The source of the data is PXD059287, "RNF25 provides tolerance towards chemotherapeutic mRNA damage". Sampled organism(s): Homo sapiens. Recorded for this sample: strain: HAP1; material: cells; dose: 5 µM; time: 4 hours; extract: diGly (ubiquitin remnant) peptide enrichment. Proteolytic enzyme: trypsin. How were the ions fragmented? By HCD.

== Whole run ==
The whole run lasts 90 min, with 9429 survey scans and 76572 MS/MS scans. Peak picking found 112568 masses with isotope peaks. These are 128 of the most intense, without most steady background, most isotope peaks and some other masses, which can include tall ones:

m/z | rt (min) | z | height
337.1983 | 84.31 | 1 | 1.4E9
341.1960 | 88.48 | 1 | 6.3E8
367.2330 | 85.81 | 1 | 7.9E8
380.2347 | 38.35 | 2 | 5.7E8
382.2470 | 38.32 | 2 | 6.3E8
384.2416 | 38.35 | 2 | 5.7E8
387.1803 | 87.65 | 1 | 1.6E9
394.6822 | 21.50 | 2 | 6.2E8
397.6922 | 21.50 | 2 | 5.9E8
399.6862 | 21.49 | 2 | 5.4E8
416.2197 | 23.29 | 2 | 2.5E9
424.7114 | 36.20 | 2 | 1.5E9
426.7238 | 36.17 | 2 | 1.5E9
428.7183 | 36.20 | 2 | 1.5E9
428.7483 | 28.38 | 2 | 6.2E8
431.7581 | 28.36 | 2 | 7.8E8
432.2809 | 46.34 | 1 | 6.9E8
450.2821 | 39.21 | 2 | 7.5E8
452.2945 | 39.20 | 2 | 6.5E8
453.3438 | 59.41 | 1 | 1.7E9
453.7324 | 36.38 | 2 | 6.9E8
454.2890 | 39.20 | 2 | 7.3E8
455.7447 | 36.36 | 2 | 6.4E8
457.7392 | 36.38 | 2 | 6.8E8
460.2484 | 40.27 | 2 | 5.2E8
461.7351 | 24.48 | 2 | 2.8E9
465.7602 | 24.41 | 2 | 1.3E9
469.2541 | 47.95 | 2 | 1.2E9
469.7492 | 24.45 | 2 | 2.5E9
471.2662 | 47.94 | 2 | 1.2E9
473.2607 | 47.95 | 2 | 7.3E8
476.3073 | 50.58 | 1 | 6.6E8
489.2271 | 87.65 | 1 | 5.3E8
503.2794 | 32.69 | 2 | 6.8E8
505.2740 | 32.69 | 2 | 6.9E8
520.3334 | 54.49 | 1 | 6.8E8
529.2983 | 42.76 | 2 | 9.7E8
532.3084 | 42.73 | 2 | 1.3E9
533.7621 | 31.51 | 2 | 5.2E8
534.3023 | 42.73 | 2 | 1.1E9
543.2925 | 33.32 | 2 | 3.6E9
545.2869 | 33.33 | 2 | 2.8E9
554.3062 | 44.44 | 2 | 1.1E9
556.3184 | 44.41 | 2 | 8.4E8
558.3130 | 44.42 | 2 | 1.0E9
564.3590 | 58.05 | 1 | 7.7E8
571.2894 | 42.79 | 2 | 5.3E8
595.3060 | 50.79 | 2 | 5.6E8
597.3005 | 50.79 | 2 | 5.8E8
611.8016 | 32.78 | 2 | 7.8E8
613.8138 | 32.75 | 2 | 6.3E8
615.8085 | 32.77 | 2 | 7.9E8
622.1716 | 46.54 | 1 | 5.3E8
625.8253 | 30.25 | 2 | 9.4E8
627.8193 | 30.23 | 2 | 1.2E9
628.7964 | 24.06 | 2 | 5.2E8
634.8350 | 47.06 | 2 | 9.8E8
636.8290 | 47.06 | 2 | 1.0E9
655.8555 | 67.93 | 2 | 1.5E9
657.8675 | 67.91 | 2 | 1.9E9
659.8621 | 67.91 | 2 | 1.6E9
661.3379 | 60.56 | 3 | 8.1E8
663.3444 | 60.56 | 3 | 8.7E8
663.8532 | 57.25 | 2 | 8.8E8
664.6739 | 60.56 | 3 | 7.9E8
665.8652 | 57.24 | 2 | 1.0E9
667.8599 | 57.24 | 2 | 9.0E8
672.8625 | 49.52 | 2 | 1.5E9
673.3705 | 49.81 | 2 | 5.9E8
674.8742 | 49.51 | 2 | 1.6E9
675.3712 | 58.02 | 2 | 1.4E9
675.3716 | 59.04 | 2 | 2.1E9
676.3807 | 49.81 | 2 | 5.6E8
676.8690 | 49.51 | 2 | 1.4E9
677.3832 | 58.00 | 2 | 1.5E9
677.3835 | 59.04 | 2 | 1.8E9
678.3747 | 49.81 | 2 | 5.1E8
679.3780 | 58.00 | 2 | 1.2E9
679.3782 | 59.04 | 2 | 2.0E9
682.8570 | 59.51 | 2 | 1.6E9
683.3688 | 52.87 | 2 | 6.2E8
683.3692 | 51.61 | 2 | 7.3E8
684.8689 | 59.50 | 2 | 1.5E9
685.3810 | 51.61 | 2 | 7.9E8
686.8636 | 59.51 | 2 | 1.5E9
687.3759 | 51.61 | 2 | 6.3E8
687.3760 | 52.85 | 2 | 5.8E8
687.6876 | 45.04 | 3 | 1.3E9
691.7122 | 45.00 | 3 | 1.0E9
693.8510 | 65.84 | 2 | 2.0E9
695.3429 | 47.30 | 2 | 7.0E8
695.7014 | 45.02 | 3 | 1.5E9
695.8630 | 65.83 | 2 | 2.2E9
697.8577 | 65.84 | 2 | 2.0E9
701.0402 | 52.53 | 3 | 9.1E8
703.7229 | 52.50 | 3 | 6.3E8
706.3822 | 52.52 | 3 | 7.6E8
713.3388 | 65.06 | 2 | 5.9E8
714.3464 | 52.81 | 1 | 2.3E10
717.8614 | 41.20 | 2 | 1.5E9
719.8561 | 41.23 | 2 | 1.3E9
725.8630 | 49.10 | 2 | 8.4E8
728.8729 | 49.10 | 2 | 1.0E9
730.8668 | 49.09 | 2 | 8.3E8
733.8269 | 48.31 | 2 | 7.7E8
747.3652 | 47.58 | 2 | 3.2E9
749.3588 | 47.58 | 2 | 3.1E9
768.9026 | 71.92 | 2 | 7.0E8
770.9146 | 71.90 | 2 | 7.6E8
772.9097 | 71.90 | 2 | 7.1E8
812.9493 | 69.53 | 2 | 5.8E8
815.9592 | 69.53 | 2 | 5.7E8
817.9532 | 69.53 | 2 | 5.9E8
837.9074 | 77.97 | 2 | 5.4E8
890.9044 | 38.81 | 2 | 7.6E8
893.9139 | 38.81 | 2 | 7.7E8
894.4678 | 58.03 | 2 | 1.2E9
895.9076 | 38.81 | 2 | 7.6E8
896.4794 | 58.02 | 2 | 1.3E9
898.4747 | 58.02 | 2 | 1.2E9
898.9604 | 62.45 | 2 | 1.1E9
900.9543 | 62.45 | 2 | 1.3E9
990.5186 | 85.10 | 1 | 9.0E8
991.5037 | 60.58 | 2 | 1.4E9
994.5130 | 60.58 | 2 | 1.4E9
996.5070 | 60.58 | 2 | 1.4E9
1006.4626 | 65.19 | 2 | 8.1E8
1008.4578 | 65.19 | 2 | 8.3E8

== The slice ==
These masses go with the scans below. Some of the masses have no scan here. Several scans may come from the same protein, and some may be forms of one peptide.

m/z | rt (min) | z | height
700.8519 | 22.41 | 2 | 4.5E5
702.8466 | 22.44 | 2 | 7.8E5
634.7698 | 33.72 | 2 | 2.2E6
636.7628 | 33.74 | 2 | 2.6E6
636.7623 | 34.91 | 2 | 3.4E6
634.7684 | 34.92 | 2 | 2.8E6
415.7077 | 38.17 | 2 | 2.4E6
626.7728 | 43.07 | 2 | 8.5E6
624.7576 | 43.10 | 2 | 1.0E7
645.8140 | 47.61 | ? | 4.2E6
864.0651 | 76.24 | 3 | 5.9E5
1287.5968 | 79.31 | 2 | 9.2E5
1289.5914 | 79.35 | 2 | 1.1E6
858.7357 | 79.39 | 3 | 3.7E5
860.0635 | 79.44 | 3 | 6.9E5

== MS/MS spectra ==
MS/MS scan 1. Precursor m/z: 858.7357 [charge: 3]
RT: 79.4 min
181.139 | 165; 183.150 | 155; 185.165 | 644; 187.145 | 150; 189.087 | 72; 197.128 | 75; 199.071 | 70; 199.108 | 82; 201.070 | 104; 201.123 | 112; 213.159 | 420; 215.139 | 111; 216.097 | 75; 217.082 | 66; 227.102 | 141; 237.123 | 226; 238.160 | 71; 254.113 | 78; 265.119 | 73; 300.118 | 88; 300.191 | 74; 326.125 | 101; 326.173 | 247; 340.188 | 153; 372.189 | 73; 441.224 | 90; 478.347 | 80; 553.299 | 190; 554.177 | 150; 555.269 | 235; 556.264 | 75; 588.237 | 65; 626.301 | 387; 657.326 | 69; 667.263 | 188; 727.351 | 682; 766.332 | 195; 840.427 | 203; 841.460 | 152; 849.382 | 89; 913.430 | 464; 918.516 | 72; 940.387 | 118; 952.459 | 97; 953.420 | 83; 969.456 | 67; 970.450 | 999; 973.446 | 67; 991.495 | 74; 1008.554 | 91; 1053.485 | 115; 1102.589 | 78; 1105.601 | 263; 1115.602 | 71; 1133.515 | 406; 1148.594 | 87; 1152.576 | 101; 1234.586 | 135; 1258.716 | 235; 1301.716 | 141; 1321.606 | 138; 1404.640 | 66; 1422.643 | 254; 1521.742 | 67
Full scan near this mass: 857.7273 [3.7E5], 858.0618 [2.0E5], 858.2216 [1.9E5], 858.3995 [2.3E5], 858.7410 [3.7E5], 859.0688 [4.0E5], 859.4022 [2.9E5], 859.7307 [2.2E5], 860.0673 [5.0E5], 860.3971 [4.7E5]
Peak annotations: 181.139: y1; 441.224: y3; 555.269: y4; 626.301: y5; 727.351: y6; 913.430: y7; 970.450: y8; 1133.515: y9; 1321.606: y11; 1422.643: y12; 213.159: b2; 300.191: b3; 940.387: b7; 1053.485: b8; 953.420: y8-NH3; 1404.640: y12-H2O; 185.165: a2; 189.087: int(TS); 201.123: int(VT); 237.123: int(TY-CO); 265.119: int(TY); 554.177: int(PC[+125.0477]C[+125.0477]); 667.263: int(PC[+125.0477]C[+125.0477]I); 766.332: int(PC[+125.0477]C[+125.0477]IV)
Suggested sequence: LVSSPC[+125.0477]C[+125.0477]IVTSTYGWTANMER[+6.0201], 0.90
Source protein: Heat shock protein HSP 90-beta (HSP90AB1, P08238)

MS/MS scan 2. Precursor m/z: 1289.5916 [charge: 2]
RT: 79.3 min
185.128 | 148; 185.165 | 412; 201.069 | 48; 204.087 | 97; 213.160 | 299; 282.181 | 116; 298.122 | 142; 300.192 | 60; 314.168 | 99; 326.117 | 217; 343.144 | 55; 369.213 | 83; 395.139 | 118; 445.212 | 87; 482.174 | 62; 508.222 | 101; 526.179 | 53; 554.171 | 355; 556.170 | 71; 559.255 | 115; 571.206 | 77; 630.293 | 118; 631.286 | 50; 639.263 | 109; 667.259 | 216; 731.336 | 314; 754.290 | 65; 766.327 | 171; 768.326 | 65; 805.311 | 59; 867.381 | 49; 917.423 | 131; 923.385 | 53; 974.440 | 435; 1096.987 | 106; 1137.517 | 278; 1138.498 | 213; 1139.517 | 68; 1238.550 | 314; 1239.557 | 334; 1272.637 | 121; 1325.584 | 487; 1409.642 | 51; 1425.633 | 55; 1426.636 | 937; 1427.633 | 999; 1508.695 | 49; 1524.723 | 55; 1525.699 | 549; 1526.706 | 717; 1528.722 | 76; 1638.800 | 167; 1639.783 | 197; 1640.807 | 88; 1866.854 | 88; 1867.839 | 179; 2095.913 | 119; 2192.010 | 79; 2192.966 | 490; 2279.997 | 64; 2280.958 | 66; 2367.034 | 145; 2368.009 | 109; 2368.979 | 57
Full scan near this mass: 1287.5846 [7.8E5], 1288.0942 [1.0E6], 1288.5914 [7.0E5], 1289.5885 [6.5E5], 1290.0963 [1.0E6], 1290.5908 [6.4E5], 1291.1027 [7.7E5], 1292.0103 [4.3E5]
Compared with scan 1, the neutral mass is about 3.98 Da heavier. Shared peaks include that scan's b2 and b3. Shifted by that mass: scan 1's y1 to 185.128, y3 to 445.212, y4 to 559.255, y5 to 630.293, y6 to 731.336.
Peak annotations: 185.128: y1; 314.168: y2; 445.212: y3; 559.255: y4; 630.293: y5; 731.336: y6; 917.423: y7; 974.440: y8; 1137.517: y9; 1238.550: y10; 1325.584: y11; 1426.636: y12; 1525.699: y13; 1638.800: y14; 1866.854: y15; 213.160: b2; 300.192: b3; 1508.695: y13-NH3; 282.181: b3-H2O; 369.213: b4-H2O; 185.165: a2; 298.122: int(PC[+125.0477]-CO); 326.117: int(PC[+125.0477]); 508.222: int(TYGW); 667.259: int(PC[+125.0477]C[+125.0477]I); 766.327: int(PC[+125.0477]C[+125.0477]IV); 867.381: int(PC[+125.0477]C[+125.0477]IVT); 1239.557: y10 iso1; 1427.633: y12 iso1; 1526.706: y13 iso1
Suggested sequence: LVSSPC[+125.0477]C[+125.0477]IVTSTYGWTANMER[+10.0083], 0.90
Source protein: Heat shock protein HSP 90-beta (HSP90AB1, P08238)

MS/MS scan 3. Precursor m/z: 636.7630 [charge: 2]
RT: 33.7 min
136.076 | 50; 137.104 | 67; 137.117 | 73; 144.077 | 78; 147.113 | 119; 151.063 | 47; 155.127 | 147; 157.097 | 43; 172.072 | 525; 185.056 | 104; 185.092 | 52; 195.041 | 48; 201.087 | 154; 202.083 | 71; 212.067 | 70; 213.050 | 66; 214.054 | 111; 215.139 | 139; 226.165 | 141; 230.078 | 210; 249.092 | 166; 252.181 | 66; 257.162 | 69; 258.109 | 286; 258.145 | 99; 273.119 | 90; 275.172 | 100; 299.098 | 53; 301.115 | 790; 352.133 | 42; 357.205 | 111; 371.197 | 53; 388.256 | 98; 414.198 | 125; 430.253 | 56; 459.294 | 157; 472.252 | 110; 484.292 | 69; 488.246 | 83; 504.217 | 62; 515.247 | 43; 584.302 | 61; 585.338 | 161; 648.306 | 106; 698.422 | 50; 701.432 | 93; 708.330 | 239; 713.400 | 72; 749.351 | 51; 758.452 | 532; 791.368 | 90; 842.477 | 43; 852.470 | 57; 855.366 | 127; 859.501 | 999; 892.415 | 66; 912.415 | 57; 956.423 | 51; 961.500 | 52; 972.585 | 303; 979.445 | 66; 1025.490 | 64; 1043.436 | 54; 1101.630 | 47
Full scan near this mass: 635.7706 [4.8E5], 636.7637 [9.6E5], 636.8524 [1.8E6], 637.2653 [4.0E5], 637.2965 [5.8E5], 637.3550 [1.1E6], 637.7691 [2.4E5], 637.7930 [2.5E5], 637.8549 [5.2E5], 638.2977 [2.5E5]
Peak annotations: 155.127: y1; 226.165: y2; 357.205: y3; 488.246: y4; 708.330: y6; 855.366: y7; 956.423: y8; 230.078: b2; 137.117: y1-H2O; 791.368: y7-CH4SO; 892.415: y8-CH4SO; 979.445: y9-CH4SO; 212.067: b2-H2O; 213.050: b2-NH3; 299.098: b3-H2O; 202.083: a2; 136.076: imm. Y
Suggested sequence: DNSTM[+15.9949]GYMMAK[+8.0142], 0.99
Source protein: Heat shock protein HSP 90-beta (HSP90AB1, P08238) (or a close relative)

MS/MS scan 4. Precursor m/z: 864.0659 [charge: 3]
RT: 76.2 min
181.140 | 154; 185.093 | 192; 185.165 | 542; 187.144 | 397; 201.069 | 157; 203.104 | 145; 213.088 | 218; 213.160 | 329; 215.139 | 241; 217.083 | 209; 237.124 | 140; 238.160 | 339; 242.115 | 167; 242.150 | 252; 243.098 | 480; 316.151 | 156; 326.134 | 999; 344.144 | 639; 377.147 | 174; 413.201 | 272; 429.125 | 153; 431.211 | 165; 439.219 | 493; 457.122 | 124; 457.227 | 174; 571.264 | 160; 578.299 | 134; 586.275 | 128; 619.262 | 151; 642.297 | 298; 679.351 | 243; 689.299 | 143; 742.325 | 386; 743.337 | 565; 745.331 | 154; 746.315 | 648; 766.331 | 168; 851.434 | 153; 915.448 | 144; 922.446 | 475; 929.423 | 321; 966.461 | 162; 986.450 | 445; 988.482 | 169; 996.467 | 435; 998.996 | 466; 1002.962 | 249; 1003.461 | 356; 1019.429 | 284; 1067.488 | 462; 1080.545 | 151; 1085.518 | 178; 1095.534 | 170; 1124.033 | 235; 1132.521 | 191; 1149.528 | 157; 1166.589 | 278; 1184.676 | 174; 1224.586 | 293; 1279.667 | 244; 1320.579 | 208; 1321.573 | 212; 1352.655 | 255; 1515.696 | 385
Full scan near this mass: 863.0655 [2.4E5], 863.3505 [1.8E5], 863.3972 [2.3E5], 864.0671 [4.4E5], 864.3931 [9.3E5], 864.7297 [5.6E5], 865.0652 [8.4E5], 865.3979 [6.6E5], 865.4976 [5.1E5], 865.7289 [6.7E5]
Relative to scan 1, the neutral mass is about 15.99 Da heavier. The peaks in common include that scan's b2 and y1. Moved by the same mass: scan 1's y4 to 571.264, y5 to 642.297, y6 to 743.337, y7 to 929.423, y8 to 986.450.
Peak annotations: 181.140: y1; 571.264: y4; 642.297: y5; 743.337: y6; 929.423: y7; 986.450: y8; 1149.528: y9; 213.160: b2; 578.299: y5-CH4SO; 679.351: y6-CH4SO; 922.446: y8-CH4SO; 1085.518: y9-CH4SO; 1320.579: y11-NH3; 185.165: a2; 1321.573: y11-NH3 iso1
Suggested sequence: LVSSPC[+125.0477]C[+125.0477]IVTSTYGWTANM[+15.9949]ER[+6.0201], 0.90
Source protein: Heat shock protein HSP 90-beta (HSP90AB1, P08238)

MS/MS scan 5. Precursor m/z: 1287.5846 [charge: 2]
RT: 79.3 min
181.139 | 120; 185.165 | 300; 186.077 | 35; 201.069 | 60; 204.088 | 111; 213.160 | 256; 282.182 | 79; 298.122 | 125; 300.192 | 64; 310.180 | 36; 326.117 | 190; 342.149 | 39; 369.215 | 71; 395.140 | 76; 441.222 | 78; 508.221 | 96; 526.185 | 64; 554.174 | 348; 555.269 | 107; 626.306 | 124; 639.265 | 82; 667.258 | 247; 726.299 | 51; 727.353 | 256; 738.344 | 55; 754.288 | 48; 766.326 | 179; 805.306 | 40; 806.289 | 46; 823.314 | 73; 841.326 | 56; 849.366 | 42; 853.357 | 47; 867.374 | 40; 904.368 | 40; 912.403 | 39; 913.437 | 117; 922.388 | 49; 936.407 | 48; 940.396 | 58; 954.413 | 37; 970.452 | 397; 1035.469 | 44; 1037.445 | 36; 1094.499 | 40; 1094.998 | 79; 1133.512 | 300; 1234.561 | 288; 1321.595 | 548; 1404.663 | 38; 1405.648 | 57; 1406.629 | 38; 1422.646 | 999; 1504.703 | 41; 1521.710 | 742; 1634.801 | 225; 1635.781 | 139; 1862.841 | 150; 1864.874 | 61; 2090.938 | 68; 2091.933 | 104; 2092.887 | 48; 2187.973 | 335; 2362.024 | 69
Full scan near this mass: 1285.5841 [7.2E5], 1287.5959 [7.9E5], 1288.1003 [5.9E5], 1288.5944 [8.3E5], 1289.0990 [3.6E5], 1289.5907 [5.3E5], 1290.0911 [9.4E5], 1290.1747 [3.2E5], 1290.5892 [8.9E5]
The same neutral mass as scan 1, at another charge and at about the same time. The peaks in common include that scan's y4, y5, y6, y7, y8, y9, y11 and y12.
Peak annotations: 181.139: y1; 310.180: y2; 441.222: y3; 555.269: y4; 626.306: y5; 727.353: y6; 913.437: y7; 970.452: y8; 1133.512: y9; 1234.561: y10; 1321.595: y11; 1422.646: y12; 1521.710: y13; 1634.801: y14; 1862.841: y15; 2090.938: y16; 2187.973: y17; 1094.499: y17++; 2362.024: y19; 213.160: b2; 300.192: b3; 940.396: b7; 1504.703: y13-NH3; 1037.445: y16-NH3++; 282.182: b3-H2O; 369.215: b4-H2O; 922.388: b7-H2O; 1035.469: b8-H2O; 185.165: a2; 912.403: a7; 298.122: int(PC[+125.0477]-CO); 326.117: int(PC[+125.0477]); 342.149: int(C[+125.0477]I); 508.221: int(TYGW); 554.174: int(PC[+125.0477]C[+125.0477]); 667.258: int(PC[+125.0477]C[+125.0477]I); 766.326: int(PC[+125.0477]C[+125.0477]IV); 867.374: int(PC[+125.0477]C[+125.0477]IVT); 1094.998: y17++ iso1; 2091.933: y16 iso1
Suggested sequence: LVSSPC[+125.0477]C[+125.0477]IVTSTYGWTANMER[+6.0201], 0.90
Source protein: Heat shock protein HSP 90-beta (HSP90AB1, P08238)

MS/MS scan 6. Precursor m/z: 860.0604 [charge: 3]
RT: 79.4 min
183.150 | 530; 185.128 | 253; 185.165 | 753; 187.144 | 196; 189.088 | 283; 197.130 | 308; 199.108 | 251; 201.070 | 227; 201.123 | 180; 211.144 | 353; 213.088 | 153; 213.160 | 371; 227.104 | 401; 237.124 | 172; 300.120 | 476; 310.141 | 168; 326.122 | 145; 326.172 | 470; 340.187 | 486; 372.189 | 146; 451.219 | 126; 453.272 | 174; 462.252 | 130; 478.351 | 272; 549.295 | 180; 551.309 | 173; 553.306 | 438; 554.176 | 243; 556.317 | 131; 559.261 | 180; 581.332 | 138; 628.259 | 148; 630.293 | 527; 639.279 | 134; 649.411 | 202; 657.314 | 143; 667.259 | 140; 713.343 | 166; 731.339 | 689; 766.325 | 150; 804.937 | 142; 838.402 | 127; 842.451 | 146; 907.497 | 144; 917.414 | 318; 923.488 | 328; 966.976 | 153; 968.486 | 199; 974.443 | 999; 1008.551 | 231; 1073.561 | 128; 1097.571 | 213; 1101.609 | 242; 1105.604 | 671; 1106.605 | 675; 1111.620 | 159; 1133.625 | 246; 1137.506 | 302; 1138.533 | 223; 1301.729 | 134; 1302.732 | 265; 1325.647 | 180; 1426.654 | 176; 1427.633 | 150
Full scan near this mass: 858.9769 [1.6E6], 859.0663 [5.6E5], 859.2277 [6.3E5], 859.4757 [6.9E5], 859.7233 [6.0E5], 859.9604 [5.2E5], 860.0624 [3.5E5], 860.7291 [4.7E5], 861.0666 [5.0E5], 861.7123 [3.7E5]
The same neutral mass as scan 2, at another charge and at about the same time. Recurring here: that scan's b2, y1, y4, y5, y6, y7, y8 and y9.
Peak annotations: 185.128: y1; 559.261: y4; 630.293: y5; 731.339: y6; 917.414: y7; 974.443: y8; 1137.506: y9; 213.160: b2; 185.165: a2; 554.176: int(PC[+125.0477]C[+125.0477]); 667.259: int(PC[+125.0477]C[+125.0477]I); 766.325: int(PC[+125.0477]C[+125.0477]IV)
Suggested sequence: LVSSPC[+125.0477]C[+125.0477]IVTSTYGWTANMER[+10.0083], 0.90
Source protein: Heat shock protein HSP 90-beta (HSP90AB1, P08238)

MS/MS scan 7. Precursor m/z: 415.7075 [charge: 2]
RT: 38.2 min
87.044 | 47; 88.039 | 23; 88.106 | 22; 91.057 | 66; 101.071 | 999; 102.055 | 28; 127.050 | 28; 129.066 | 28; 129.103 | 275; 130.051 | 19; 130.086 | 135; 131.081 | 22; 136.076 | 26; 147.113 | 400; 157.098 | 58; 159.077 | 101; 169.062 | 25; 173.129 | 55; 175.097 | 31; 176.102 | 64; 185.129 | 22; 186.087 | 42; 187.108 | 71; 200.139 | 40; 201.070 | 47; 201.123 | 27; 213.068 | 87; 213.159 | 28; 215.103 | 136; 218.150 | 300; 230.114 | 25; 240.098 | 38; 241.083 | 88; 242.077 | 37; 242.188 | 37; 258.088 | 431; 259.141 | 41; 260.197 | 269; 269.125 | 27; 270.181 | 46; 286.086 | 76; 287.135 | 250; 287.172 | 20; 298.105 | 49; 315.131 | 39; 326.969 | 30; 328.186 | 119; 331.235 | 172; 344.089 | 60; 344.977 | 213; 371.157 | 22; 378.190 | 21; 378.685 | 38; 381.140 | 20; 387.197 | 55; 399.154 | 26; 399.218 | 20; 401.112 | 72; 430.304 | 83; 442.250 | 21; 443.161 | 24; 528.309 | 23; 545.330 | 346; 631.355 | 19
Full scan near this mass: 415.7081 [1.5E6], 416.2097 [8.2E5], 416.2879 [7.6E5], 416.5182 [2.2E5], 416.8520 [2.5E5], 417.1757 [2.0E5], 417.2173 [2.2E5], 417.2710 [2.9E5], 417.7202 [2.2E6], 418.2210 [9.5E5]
Peak annotations: 147.113: y1; 218.150: y2; 331.235: y3; 430.304: y4; 545.330: y5; 387.197: y6++; 286.086: b2; 401.112: b3; 129.103: y1-H2O; 130.086: y1-NH3; 200.139: y2-H2O; 201.123: y2-NH3; 378.190: y6-H2O++; 378.685: y6-NH3++; 258.088: a2; 328.186: int(DVL); 443.161: int(C[+125.0477]DV); 88.039: imm. D
Suggested sequence: GC[+125.0477]DVLAK, 0.90
Source protein: Probable ATP-dependent RNA helicase DDX23 (DDX23, Q9BUQ8)

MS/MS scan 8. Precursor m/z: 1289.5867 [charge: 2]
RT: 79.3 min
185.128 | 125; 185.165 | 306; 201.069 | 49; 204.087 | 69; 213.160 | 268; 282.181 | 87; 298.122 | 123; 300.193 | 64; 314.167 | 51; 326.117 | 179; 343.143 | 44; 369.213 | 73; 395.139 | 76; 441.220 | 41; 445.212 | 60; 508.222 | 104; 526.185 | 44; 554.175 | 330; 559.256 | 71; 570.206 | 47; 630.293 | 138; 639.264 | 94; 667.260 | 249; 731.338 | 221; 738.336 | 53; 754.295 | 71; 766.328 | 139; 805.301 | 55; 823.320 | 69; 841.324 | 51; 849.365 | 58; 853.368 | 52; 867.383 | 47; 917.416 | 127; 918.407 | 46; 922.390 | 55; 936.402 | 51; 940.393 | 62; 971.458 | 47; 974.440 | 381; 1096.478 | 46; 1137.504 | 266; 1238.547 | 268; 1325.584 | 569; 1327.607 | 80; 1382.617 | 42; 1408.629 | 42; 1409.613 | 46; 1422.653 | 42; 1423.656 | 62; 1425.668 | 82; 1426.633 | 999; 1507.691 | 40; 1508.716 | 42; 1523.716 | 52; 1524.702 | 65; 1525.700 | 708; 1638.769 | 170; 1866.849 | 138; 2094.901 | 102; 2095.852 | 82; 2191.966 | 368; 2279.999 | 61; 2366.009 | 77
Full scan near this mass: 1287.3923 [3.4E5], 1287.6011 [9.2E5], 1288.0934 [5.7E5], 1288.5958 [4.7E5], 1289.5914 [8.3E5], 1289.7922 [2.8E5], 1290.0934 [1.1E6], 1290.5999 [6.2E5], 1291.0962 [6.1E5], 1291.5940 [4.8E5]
Same neutral mass as scan 6, in a different charge state and at about the same time. Recurring here: scan 6's b2, y1, y4, y5, y6, y7, y8 and y9.
Peak annotations: 185.128: y1; 314.167: y2; 445.212: y3; 559.256: y4; 630.293: y5; 731.338: y6; 917.416: y7; 974.440: y8; 1137.504: y9; 1238.547: y10; 1325.584: y11; 1426.633: y12; 1525.700: y13; 1638.769: y14; 1866.849: y15; 2094.901: y16; 2191.966: y17; 1096.478: y17++; 2366.009: y19; 213.160: b2; 300.193: b3; 940.393: b7; 1408.629: y12-H2O; 1409.613: y12-NH3; 1507.691: y13-H2O; 282.181: b3-H2O; 369.213: b4-H2O; 922.390: b7-H2O; 1423.656: b12-H2O; 185.165: a2; 298.122: int(PC[+125.0477]-CO); 326.117: int(PC[+125.0477]); 441.220: int(C[+125.0477]IV); 508.222: int(TYGW); 554.175: int(PC[+125.0477]C[+125.0477]); 570.206: int(C[+125.0477]C[+125.0477]I); 667.260: int(PC[+125.0477]C[+125.0477]I); 766.328: int(PC[+125.0477]C[+125.0477]IV)
Suggested sequence: LVSSPC[+125.0477]C[+125.0477]IVTSTYGWTANMER[+10.0083], 0.90
Source protein: Heat shock protein HSP 90-beta (HSP90AB1, P08238)

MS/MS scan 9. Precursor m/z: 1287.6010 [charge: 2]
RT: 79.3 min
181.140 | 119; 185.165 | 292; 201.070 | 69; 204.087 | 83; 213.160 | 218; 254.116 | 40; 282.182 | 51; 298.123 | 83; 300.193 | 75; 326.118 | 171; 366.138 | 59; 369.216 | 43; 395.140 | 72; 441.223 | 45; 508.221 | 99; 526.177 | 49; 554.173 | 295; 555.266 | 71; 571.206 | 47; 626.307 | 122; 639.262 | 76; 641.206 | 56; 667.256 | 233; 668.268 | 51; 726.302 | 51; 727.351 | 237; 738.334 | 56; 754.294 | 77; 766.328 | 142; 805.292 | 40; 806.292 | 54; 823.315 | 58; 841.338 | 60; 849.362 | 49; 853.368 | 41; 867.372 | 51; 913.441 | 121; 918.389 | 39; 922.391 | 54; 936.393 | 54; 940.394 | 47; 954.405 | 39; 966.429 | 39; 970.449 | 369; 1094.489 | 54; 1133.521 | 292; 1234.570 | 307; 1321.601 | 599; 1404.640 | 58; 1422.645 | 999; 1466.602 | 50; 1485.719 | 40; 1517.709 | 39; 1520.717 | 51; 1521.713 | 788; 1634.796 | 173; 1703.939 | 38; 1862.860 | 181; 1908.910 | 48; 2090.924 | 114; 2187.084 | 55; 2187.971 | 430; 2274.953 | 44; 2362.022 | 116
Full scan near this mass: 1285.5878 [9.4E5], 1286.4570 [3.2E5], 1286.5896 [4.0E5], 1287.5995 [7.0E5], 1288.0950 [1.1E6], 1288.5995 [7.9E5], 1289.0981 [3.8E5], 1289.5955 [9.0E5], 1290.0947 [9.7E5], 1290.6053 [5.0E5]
The same neutral mass as scan 1, at another charge and at about the same time. The peaks in common include that scan's y4, y5, y6, y7, y8, y9, y11 and y12.
Peak annotations: 181.140: y1; 441.223: y3; 555.266: y4; 626.307: y5; 727.351: y6; 913.441: y7; 970.449: y8; 1133.521: y9; 1234.570: y10; 1321.601: y11; 1422.645: y12; 1521.713: y13; 1634.796: y14; 1862.860: y15; 2090.924: y16; 2187.971: y17; 1094.489: y17++; 2362.022: y19; 213.160: b2; 300.193: b3; 940.394: b7; 1404.640: y12-H2O; 282.182: b3-H2O; 369.216: b4-H2O; 922.391: b7-H2O; 185.165: a2; 298.123: int(PC[+125.0477]-CO); 326.118: int(PC[+125.0477]); 508.221: int(TYGW); 554.173: int(PC[+125.0477]C[+125.0477]); 641.206: int(SPC[+125.0477]C[+125.0477]); 667.256: int(PC[+125.0477]C[+125.0477]I); 766.328: int(PC[+125.0477]C[+125.0477]IV); 867.372: int(PC[+125.0477]C[+125.0477]IVT)
Suggested sequence: LVSSPC[+125.0477]C[+125.0477]IVTSTYGWTANMER[+6.0201], 0.90
Source protein: Heat shock protein HSP 90-beta (HSP90AB1, P08238)

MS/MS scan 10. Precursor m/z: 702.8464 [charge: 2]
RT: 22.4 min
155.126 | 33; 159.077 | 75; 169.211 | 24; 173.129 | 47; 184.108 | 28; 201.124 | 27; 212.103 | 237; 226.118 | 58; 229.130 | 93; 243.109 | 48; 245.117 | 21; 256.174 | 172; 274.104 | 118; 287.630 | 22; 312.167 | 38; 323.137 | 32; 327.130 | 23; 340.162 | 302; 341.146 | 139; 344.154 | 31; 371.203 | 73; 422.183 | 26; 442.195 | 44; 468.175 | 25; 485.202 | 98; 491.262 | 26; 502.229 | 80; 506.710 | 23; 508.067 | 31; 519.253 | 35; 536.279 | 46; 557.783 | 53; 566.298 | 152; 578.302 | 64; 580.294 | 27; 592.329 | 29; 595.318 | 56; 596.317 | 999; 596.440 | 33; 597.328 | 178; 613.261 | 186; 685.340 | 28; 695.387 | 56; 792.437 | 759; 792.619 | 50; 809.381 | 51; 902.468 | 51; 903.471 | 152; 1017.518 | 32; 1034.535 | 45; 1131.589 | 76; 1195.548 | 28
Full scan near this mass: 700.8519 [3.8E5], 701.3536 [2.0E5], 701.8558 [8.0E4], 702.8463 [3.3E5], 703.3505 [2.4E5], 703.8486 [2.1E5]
Peak annotations: 155.126: y1; 256.174: y2; 371.203: y3; 596.317: y5; 695.387: y6; 792.437: y7; 1034.535: y9; 1131.589: y10; 566.298: y10++; 159.077: b2; 274.104: b3; 485.202: b5; 613.261: b6; 809.381: b8; 578.302: y5-H2O; 903.471: y8-NH3; 1017.518: y9-NH3; 557.783: y10-NH3++; 468.175: b5-NH3; 184.108: int(PN-CO); 212.103: int(PN); 226.118: int(QP); 243.109: int(NQ); 327.130: int(DPN); 340.162: int(PNQ); 341.146: int(PQD); 442.195: int(PQDT)
Suggested sequence: TGDPNQPVPQDTK[+8.0142], 0.99
Source protein: Neuroligin-1 (NLGN1, Q8N2Q7) (or a close relative)

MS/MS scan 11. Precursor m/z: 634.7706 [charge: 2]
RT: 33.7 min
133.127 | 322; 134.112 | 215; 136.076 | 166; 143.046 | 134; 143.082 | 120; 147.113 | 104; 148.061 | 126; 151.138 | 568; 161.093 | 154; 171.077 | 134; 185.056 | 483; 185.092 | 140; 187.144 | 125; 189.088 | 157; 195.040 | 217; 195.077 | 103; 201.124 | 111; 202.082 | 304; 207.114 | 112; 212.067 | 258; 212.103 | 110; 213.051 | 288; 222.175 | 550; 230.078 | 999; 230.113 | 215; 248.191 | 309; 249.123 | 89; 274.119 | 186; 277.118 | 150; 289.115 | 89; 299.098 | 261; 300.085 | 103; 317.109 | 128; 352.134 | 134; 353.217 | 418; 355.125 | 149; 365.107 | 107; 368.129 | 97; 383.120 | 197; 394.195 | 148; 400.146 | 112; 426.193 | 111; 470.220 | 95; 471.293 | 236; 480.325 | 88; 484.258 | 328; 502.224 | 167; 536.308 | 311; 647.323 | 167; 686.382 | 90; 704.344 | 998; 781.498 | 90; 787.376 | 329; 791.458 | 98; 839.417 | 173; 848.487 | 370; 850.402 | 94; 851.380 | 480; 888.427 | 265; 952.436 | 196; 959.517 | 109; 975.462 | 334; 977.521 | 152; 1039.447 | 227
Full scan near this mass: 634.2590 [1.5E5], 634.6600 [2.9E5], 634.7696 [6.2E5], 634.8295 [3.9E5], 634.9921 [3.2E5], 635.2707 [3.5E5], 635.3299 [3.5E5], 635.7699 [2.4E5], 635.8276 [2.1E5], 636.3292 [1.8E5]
Compared with scan 3, the neutral mass is about 3.98 Da lighter. Shared peaks include scan 3's b2. Shifted by that mass: that scan's y1 to 151.138, y2 to 222.175, y3 to 353.217, y4 to 484.258, y6 to 704.344.
Peak annotations: 151.138: y1; 222.175: y2; 353.217: y3; 484.258: y4; 647.323: y5; 704.344: y6; 851.380: y7; 426.193: y7++; 230.078: b2; 317.109: b3; 133.127: y1-H2O; 134.112: y1-NH3; 787.376: y7-CH4SO; 394.195: y7-CH4SO++; 888.427: y8-CH4SO; 975.462: y9-CH4SO; 212.067: b2-H2O; 213.051: b2-NH3; 299.098: b3-H2O; 300.085: b3-NH3; 400.146: b4-H2O; 202.082: a2; 289.115: a3; 161.093: int(ST-CO); 171.077: int(ST-H2O); 189.088: int(ST); 352.134: int(GYM); 368.129: int(M[+15.9949]GY); 136.076: imm. Y
Suggested sequence: DNSTM[+15.9949]GYMMAK[+4.0251], 0.99
Source protein: Heat shock protein HSP 90-beta (HSP90AB1, P08238) (or a close relative)

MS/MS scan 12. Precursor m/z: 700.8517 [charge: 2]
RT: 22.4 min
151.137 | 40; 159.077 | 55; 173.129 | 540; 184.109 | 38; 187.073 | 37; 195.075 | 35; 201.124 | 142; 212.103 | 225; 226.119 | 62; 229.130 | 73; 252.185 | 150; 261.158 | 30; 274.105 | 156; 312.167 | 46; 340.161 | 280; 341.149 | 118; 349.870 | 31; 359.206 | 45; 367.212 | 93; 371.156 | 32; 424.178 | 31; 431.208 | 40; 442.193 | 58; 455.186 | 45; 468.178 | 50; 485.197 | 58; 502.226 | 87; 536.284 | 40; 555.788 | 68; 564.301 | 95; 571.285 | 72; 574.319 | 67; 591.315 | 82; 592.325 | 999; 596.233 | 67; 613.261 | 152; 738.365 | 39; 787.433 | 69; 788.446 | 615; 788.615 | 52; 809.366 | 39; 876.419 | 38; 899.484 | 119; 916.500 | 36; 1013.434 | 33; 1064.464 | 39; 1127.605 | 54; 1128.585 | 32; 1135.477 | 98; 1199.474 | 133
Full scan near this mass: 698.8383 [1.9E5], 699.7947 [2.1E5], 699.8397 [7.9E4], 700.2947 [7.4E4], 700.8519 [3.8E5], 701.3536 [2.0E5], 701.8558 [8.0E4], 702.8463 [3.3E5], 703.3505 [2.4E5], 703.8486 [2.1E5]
Compared with scan 10, the neutral mass is about 3.99 Da lighter. The peaks in common include that scan's b2, b3, b5, b6 and b8. Moved by the same mass: that scan's y1 to 151.137, y2 to 252.185, y3 to 367.212, y5 to 592.325, y7 to 788.446.
Peak annotations: 151.137: y1; 252.185: y2; 367.212: y3; 592.325: y5; 788.446: y7; 916.500: y8; 1127.605: y10; 564.301: y10++; 159.077: b2; 274.105: b3; 371.156: b4; 485.197: b5; 613.261: b6; 809.366: b8; 574.319: y5-H2O; 899.484: y8-NH3; 555.788: y10-NH3++; 468.178: b5-NH3; 596.233: b6-NH3; 184.109: int(PN-CO); 212.103: int(PN); 226.119: int(QP); 340.161: int(PNQ); 442.193: int(PQDT); 455.186: int(DPNQ); 536.284: int(PNQPV)
Suggested sequence: TGDPNQPVPQDTK[+4.0251], 0.99
Source protein: Neuroligin-1 (NLGN1, Q8N2Q7) (or a close relative)

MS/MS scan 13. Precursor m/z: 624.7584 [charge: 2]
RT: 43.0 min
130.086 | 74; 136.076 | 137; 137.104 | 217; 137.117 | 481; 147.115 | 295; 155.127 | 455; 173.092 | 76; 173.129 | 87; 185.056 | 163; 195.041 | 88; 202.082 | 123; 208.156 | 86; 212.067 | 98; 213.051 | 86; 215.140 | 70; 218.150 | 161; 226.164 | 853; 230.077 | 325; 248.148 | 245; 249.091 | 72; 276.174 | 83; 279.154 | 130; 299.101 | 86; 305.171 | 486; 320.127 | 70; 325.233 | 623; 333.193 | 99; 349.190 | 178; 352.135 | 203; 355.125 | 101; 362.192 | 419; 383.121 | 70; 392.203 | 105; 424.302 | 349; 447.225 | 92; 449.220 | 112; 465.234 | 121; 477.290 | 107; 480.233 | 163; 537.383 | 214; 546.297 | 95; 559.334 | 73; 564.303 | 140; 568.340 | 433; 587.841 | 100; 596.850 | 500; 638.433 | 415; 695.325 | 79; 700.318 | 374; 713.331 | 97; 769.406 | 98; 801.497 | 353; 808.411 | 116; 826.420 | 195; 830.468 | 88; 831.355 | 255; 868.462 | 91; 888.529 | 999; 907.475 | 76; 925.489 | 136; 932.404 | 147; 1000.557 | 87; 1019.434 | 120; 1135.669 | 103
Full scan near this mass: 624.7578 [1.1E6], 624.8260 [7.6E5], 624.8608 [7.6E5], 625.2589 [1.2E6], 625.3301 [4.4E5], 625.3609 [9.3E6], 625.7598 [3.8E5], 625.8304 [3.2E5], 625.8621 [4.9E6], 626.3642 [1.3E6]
Relative to scan 3, the neutral mass is about 24.01 Da lighter. The peaks in common include that scan's b2. Shifted by that mass: scan 3's y7 to 831.355, y8 to 932.404.
Peak annotations: 147.115: y1; 218.150: y2; 349.190: y3; 480.233: y4; 700.318: y6; 831.355: y7; 932.404: y8; 1019.434: y9; 230.077: b2; 130.086: y1-NH3; 212.067: b2-H2O; 213.051: b2-NH3; 299.101: b3-H2O; 202.082: a2; 136.076: imm. Y
Suggested sequence: DNSTMGYMMAK, 0.99
Source protein: Heat shock protein HSP 90-beta (HSP90AB1, P08238) (or a close relative)

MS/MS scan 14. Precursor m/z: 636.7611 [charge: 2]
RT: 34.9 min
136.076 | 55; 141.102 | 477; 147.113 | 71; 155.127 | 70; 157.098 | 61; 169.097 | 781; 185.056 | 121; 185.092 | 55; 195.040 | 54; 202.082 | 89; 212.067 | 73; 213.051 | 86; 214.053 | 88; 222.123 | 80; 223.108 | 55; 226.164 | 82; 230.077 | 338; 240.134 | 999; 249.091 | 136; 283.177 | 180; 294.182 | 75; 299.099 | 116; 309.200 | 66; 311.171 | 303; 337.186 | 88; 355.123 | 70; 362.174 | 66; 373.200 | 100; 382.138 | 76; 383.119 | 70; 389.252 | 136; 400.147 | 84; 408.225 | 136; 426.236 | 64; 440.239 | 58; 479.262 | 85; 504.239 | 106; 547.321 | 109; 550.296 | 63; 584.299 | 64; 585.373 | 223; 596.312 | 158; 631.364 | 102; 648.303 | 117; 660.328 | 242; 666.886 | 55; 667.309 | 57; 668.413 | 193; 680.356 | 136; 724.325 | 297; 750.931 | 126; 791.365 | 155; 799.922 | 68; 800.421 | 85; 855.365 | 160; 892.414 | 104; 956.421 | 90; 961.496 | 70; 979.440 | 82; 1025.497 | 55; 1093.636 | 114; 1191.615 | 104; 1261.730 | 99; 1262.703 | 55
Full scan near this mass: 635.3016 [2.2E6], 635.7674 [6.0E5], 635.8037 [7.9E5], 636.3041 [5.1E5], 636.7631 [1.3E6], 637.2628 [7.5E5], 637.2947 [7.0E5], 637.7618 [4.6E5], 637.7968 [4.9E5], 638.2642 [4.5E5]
Same precursor as scan 3. A modification may sit on another residue here, which would move the fragments between the two sites. The peaks in common include that scan's b2, y1, y2, y7 and y8.
Peak annotations: 155.127: y1; 226.164: y2; 373.200: y3; 504.239: y4; 667.309: y5; 724.325: y6; 855.365: y7; 956.421: y8; 230.077: b2; 309.200: y3-CH4SO; 440.239: y4-CH4SO; 660.328: y6-CH4SO; 791.365: y7-CH4SO; 892.414: y8-CH4SO; 979.440: y9-CH4SO; 212.067: b2-H2O; 213.051: b2-NH3; 299.099: b3-H2O; 400.147: b4-H2O; 202.082: a2; 136.076: imm. Y
Suggested sequence: DNSTMGYMM[+15.9949]AK[+8.0142], 0.95
Source protein: Heat shock protein HSP 90-beta (HSP90AB1, P08238) (or a close relative)

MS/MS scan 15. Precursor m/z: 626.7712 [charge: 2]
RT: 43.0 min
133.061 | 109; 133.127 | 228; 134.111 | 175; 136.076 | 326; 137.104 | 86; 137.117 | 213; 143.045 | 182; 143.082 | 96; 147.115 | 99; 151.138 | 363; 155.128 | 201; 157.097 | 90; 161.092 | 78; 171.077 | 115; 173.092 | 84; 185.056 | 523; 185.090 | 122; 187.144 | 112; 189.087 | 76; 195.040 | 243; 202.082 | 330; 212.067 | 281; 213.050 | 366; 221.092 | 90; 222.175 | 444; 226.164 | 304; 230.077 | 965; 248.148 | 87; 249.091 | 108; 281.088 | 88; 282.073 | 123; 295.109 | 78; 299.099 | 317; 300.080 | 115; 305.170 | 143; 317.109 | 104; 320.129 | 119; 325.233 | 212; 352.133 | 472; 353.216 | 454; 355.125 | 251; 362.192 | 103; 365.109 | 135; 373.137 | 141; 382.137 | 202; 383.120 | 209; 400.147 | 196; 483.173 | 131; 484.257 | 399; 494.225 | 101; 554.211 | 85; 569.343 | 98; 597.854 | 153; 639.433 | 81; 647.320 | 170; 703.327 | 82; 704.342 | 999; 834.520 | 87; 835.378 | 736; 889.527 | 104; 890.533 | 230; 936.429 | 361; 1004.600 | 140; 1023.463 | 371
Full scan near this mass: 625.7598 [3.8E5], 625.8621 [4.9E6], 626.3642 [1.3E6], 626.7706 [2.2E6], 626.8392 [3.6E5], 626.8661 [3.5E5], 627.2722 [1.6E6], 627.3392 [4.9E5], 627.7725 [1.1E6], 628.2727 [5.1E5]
Against scan 13, the neutral mass is about 4.03 Da heavier. Recurring here: scan 13's b2. Moved by the same mass: scan 13's y1 to 151.138, y2 to 222.175, y3 to 353.216, y4 to 484.257, y6 to 704.342.
Peak annotations: 151.138: y1; 222.175: y2; 353.216: y3; 484.257: y4; 647.320: y5; 704.342: y6; 835.378: y7; 936.429: y8; 1023.463: y9; 230.077: b2; 317.109: b3; 133.127: y1-H2O; 134.111: y1-NH3; 212.067: b2-H2O; 213.050: b2-NH3; 299.099: b3-H2O; 300.080: b3-NH3; 400.147: b4-H2O; 202.082: a2; 161.092: int(ST-CO); 171.077: int(ST-H2O); 189.087: int(ST); 221.092: int(GY); 295.109: int(YM); 320.129: int(STM); 352.133: int(MGY); 483.173: int(MGYM); 136.076: imm. Y
Suggested sequence: DNSTMGYMMAK[+4.0251], 0.99
Source protein: Heat shock protein HSP 90-beta (HSP90AB1, P08238) (or a close relative)

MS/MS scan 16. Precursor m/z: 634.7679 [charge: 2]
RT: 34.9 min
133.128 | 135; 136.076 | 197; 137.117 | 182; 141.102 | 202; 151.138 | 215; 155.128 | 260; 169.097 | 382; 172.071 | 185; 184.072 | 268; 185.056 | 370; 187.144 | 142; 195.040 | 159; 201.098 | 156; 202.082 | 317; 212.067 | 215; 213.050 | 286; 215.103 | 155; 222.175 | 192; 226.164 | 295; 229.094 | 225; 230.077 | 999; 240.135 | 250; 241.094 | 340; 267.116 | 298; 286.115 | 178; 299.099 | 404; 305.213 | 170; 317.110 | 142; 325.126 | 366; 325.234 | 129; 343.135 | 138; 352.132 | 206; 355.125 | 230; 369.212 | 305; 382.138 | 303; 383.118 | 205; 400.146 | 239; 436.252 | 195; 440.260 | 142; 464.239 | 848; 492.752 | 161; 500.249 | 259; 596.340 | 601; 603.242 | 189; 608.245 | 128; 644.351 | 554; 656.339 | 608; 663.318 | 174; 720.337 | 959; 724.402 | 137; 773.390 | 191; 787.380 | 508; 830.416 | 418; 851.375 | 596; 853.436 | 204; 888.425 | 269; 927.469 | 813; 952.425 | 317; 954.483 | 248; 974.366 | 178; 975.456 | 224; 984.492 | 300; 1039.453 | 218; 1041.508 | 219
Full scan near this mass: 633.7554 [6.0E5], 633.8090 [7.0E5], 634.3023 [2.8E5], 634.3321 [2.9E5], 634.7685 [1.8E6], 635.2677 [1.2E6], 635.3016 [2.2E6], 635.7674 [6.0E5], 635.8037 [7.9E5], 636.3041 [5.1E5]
The same precursor as scan 11. A modification may sit on another residue here, which would move the fragments between the two sites. Recurring here: that scan's b2, b3, y1, y2 and y7.
Peak annotations: 151.138: y1; 222.175: y2; 369.212: y3; 500.249: y4; 663.318: y5; 720.337: y6; 851.375: y7; 952.425: y8; 1039.453: y9; 230.077: b2; 317.110: b3; 133.128: y1-H2O; 305.213: y3-CH4SO; 436.252: y4-CH4SO; 656.339: y6-CH4SO; 787.380: y7-CH4SO; 888.425: y8-CH4SO; 975.456: y9-CH4SO; 212.067: b2-H2O; 213.050: b2-NH3; 299.099: b3-H2O; 400.146: b4-H2O; 202.082: a2; 352.132: int(MGY); 136.076: imm. Y
Suggested sequence: DNSTMGYMM[+15.9949]AK[+4.0251], 0.95
Source protein: Heat shock protein HSP 90-beta (HSP90AB1, P08238) (or a close relative)

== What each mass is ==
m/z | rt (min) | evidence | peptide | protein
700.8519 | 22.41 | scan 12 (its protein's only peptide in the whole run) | TGDPNQPVPQDTK[+4.0251] | NLGN1 (or a close relative) (rests on one peptide)
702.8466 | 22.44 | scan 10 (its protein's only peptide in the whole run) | TGDPNQPVPQDTK[+8.0142] | NLGN1 (or a close relative) (rests on one peptide)
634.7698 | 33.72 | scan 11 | DNSTM[+15.9949]GYMMAK[+4.0251] | HSP90AB1 (or a close relative)
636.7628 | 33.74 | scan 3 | DNSTM[+15.9949]GYMMAK[+8.0142] | HSP90AB1 (or a close relative)
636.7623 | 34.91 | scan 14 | DNSTMGYMM[+15.9949]AK[+8.0142] | HSP90AB1 (or a close relative)
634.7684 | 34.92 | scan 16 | DNSTMGYMM[+15.9949]AK[+4.0251] | HSP90AB1 (or a close relative)
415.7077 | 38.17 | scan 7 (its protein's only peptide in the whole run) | GC[+125.0477]DVLAK | DDX23 (rests on one peptide)
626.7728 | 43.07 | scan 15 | DNSTMGYMMAK[+4.0251] | HSP90AB1 (or a close relative)
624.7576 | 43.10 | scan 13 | DNSTMGYMMAK | HSP90AB1 (or a close relative)
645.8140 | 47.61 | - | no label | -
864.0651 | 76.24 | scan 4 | LVSSPC[+125.0477]C[+125.0477]IVTSTYGWTANM[+15.9949]ER[+6.0201] | HSP90AB1
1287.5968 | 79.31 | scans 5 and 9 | LVSSPC[+125.0477]C[+125.0477]IVTSTYGWTANMER[+6.0201] | HSP90AB1
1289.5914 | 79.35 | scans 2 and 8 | LVSSPC[+125.0477]C[+125.0477]IVTSTYGWTANMER[+10.0083] | HSP90AB1
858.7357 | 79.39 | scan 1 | LVSSPC[+125.0477]C[+125.0477]IVTSTYGWTANMER[+6.0201] | HSP90AB1
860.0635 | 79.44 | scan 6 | LVSSPC[+125.0477]C[+125.0477]IVTSTYGWTANMER[+10.0083] | HSP90AB1

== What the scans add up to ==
- Scans 1, 2, 3, 4, 5, 6, 8, 9, 11, 13, 14, 15 and 16: 2 peptides of Heat shock protein HSP 90-beta (HSP90AB1, P08238). These scans cover residues 584-604 and 613-623 of its 724 residues. 1 of the peptides could also come from a close relative.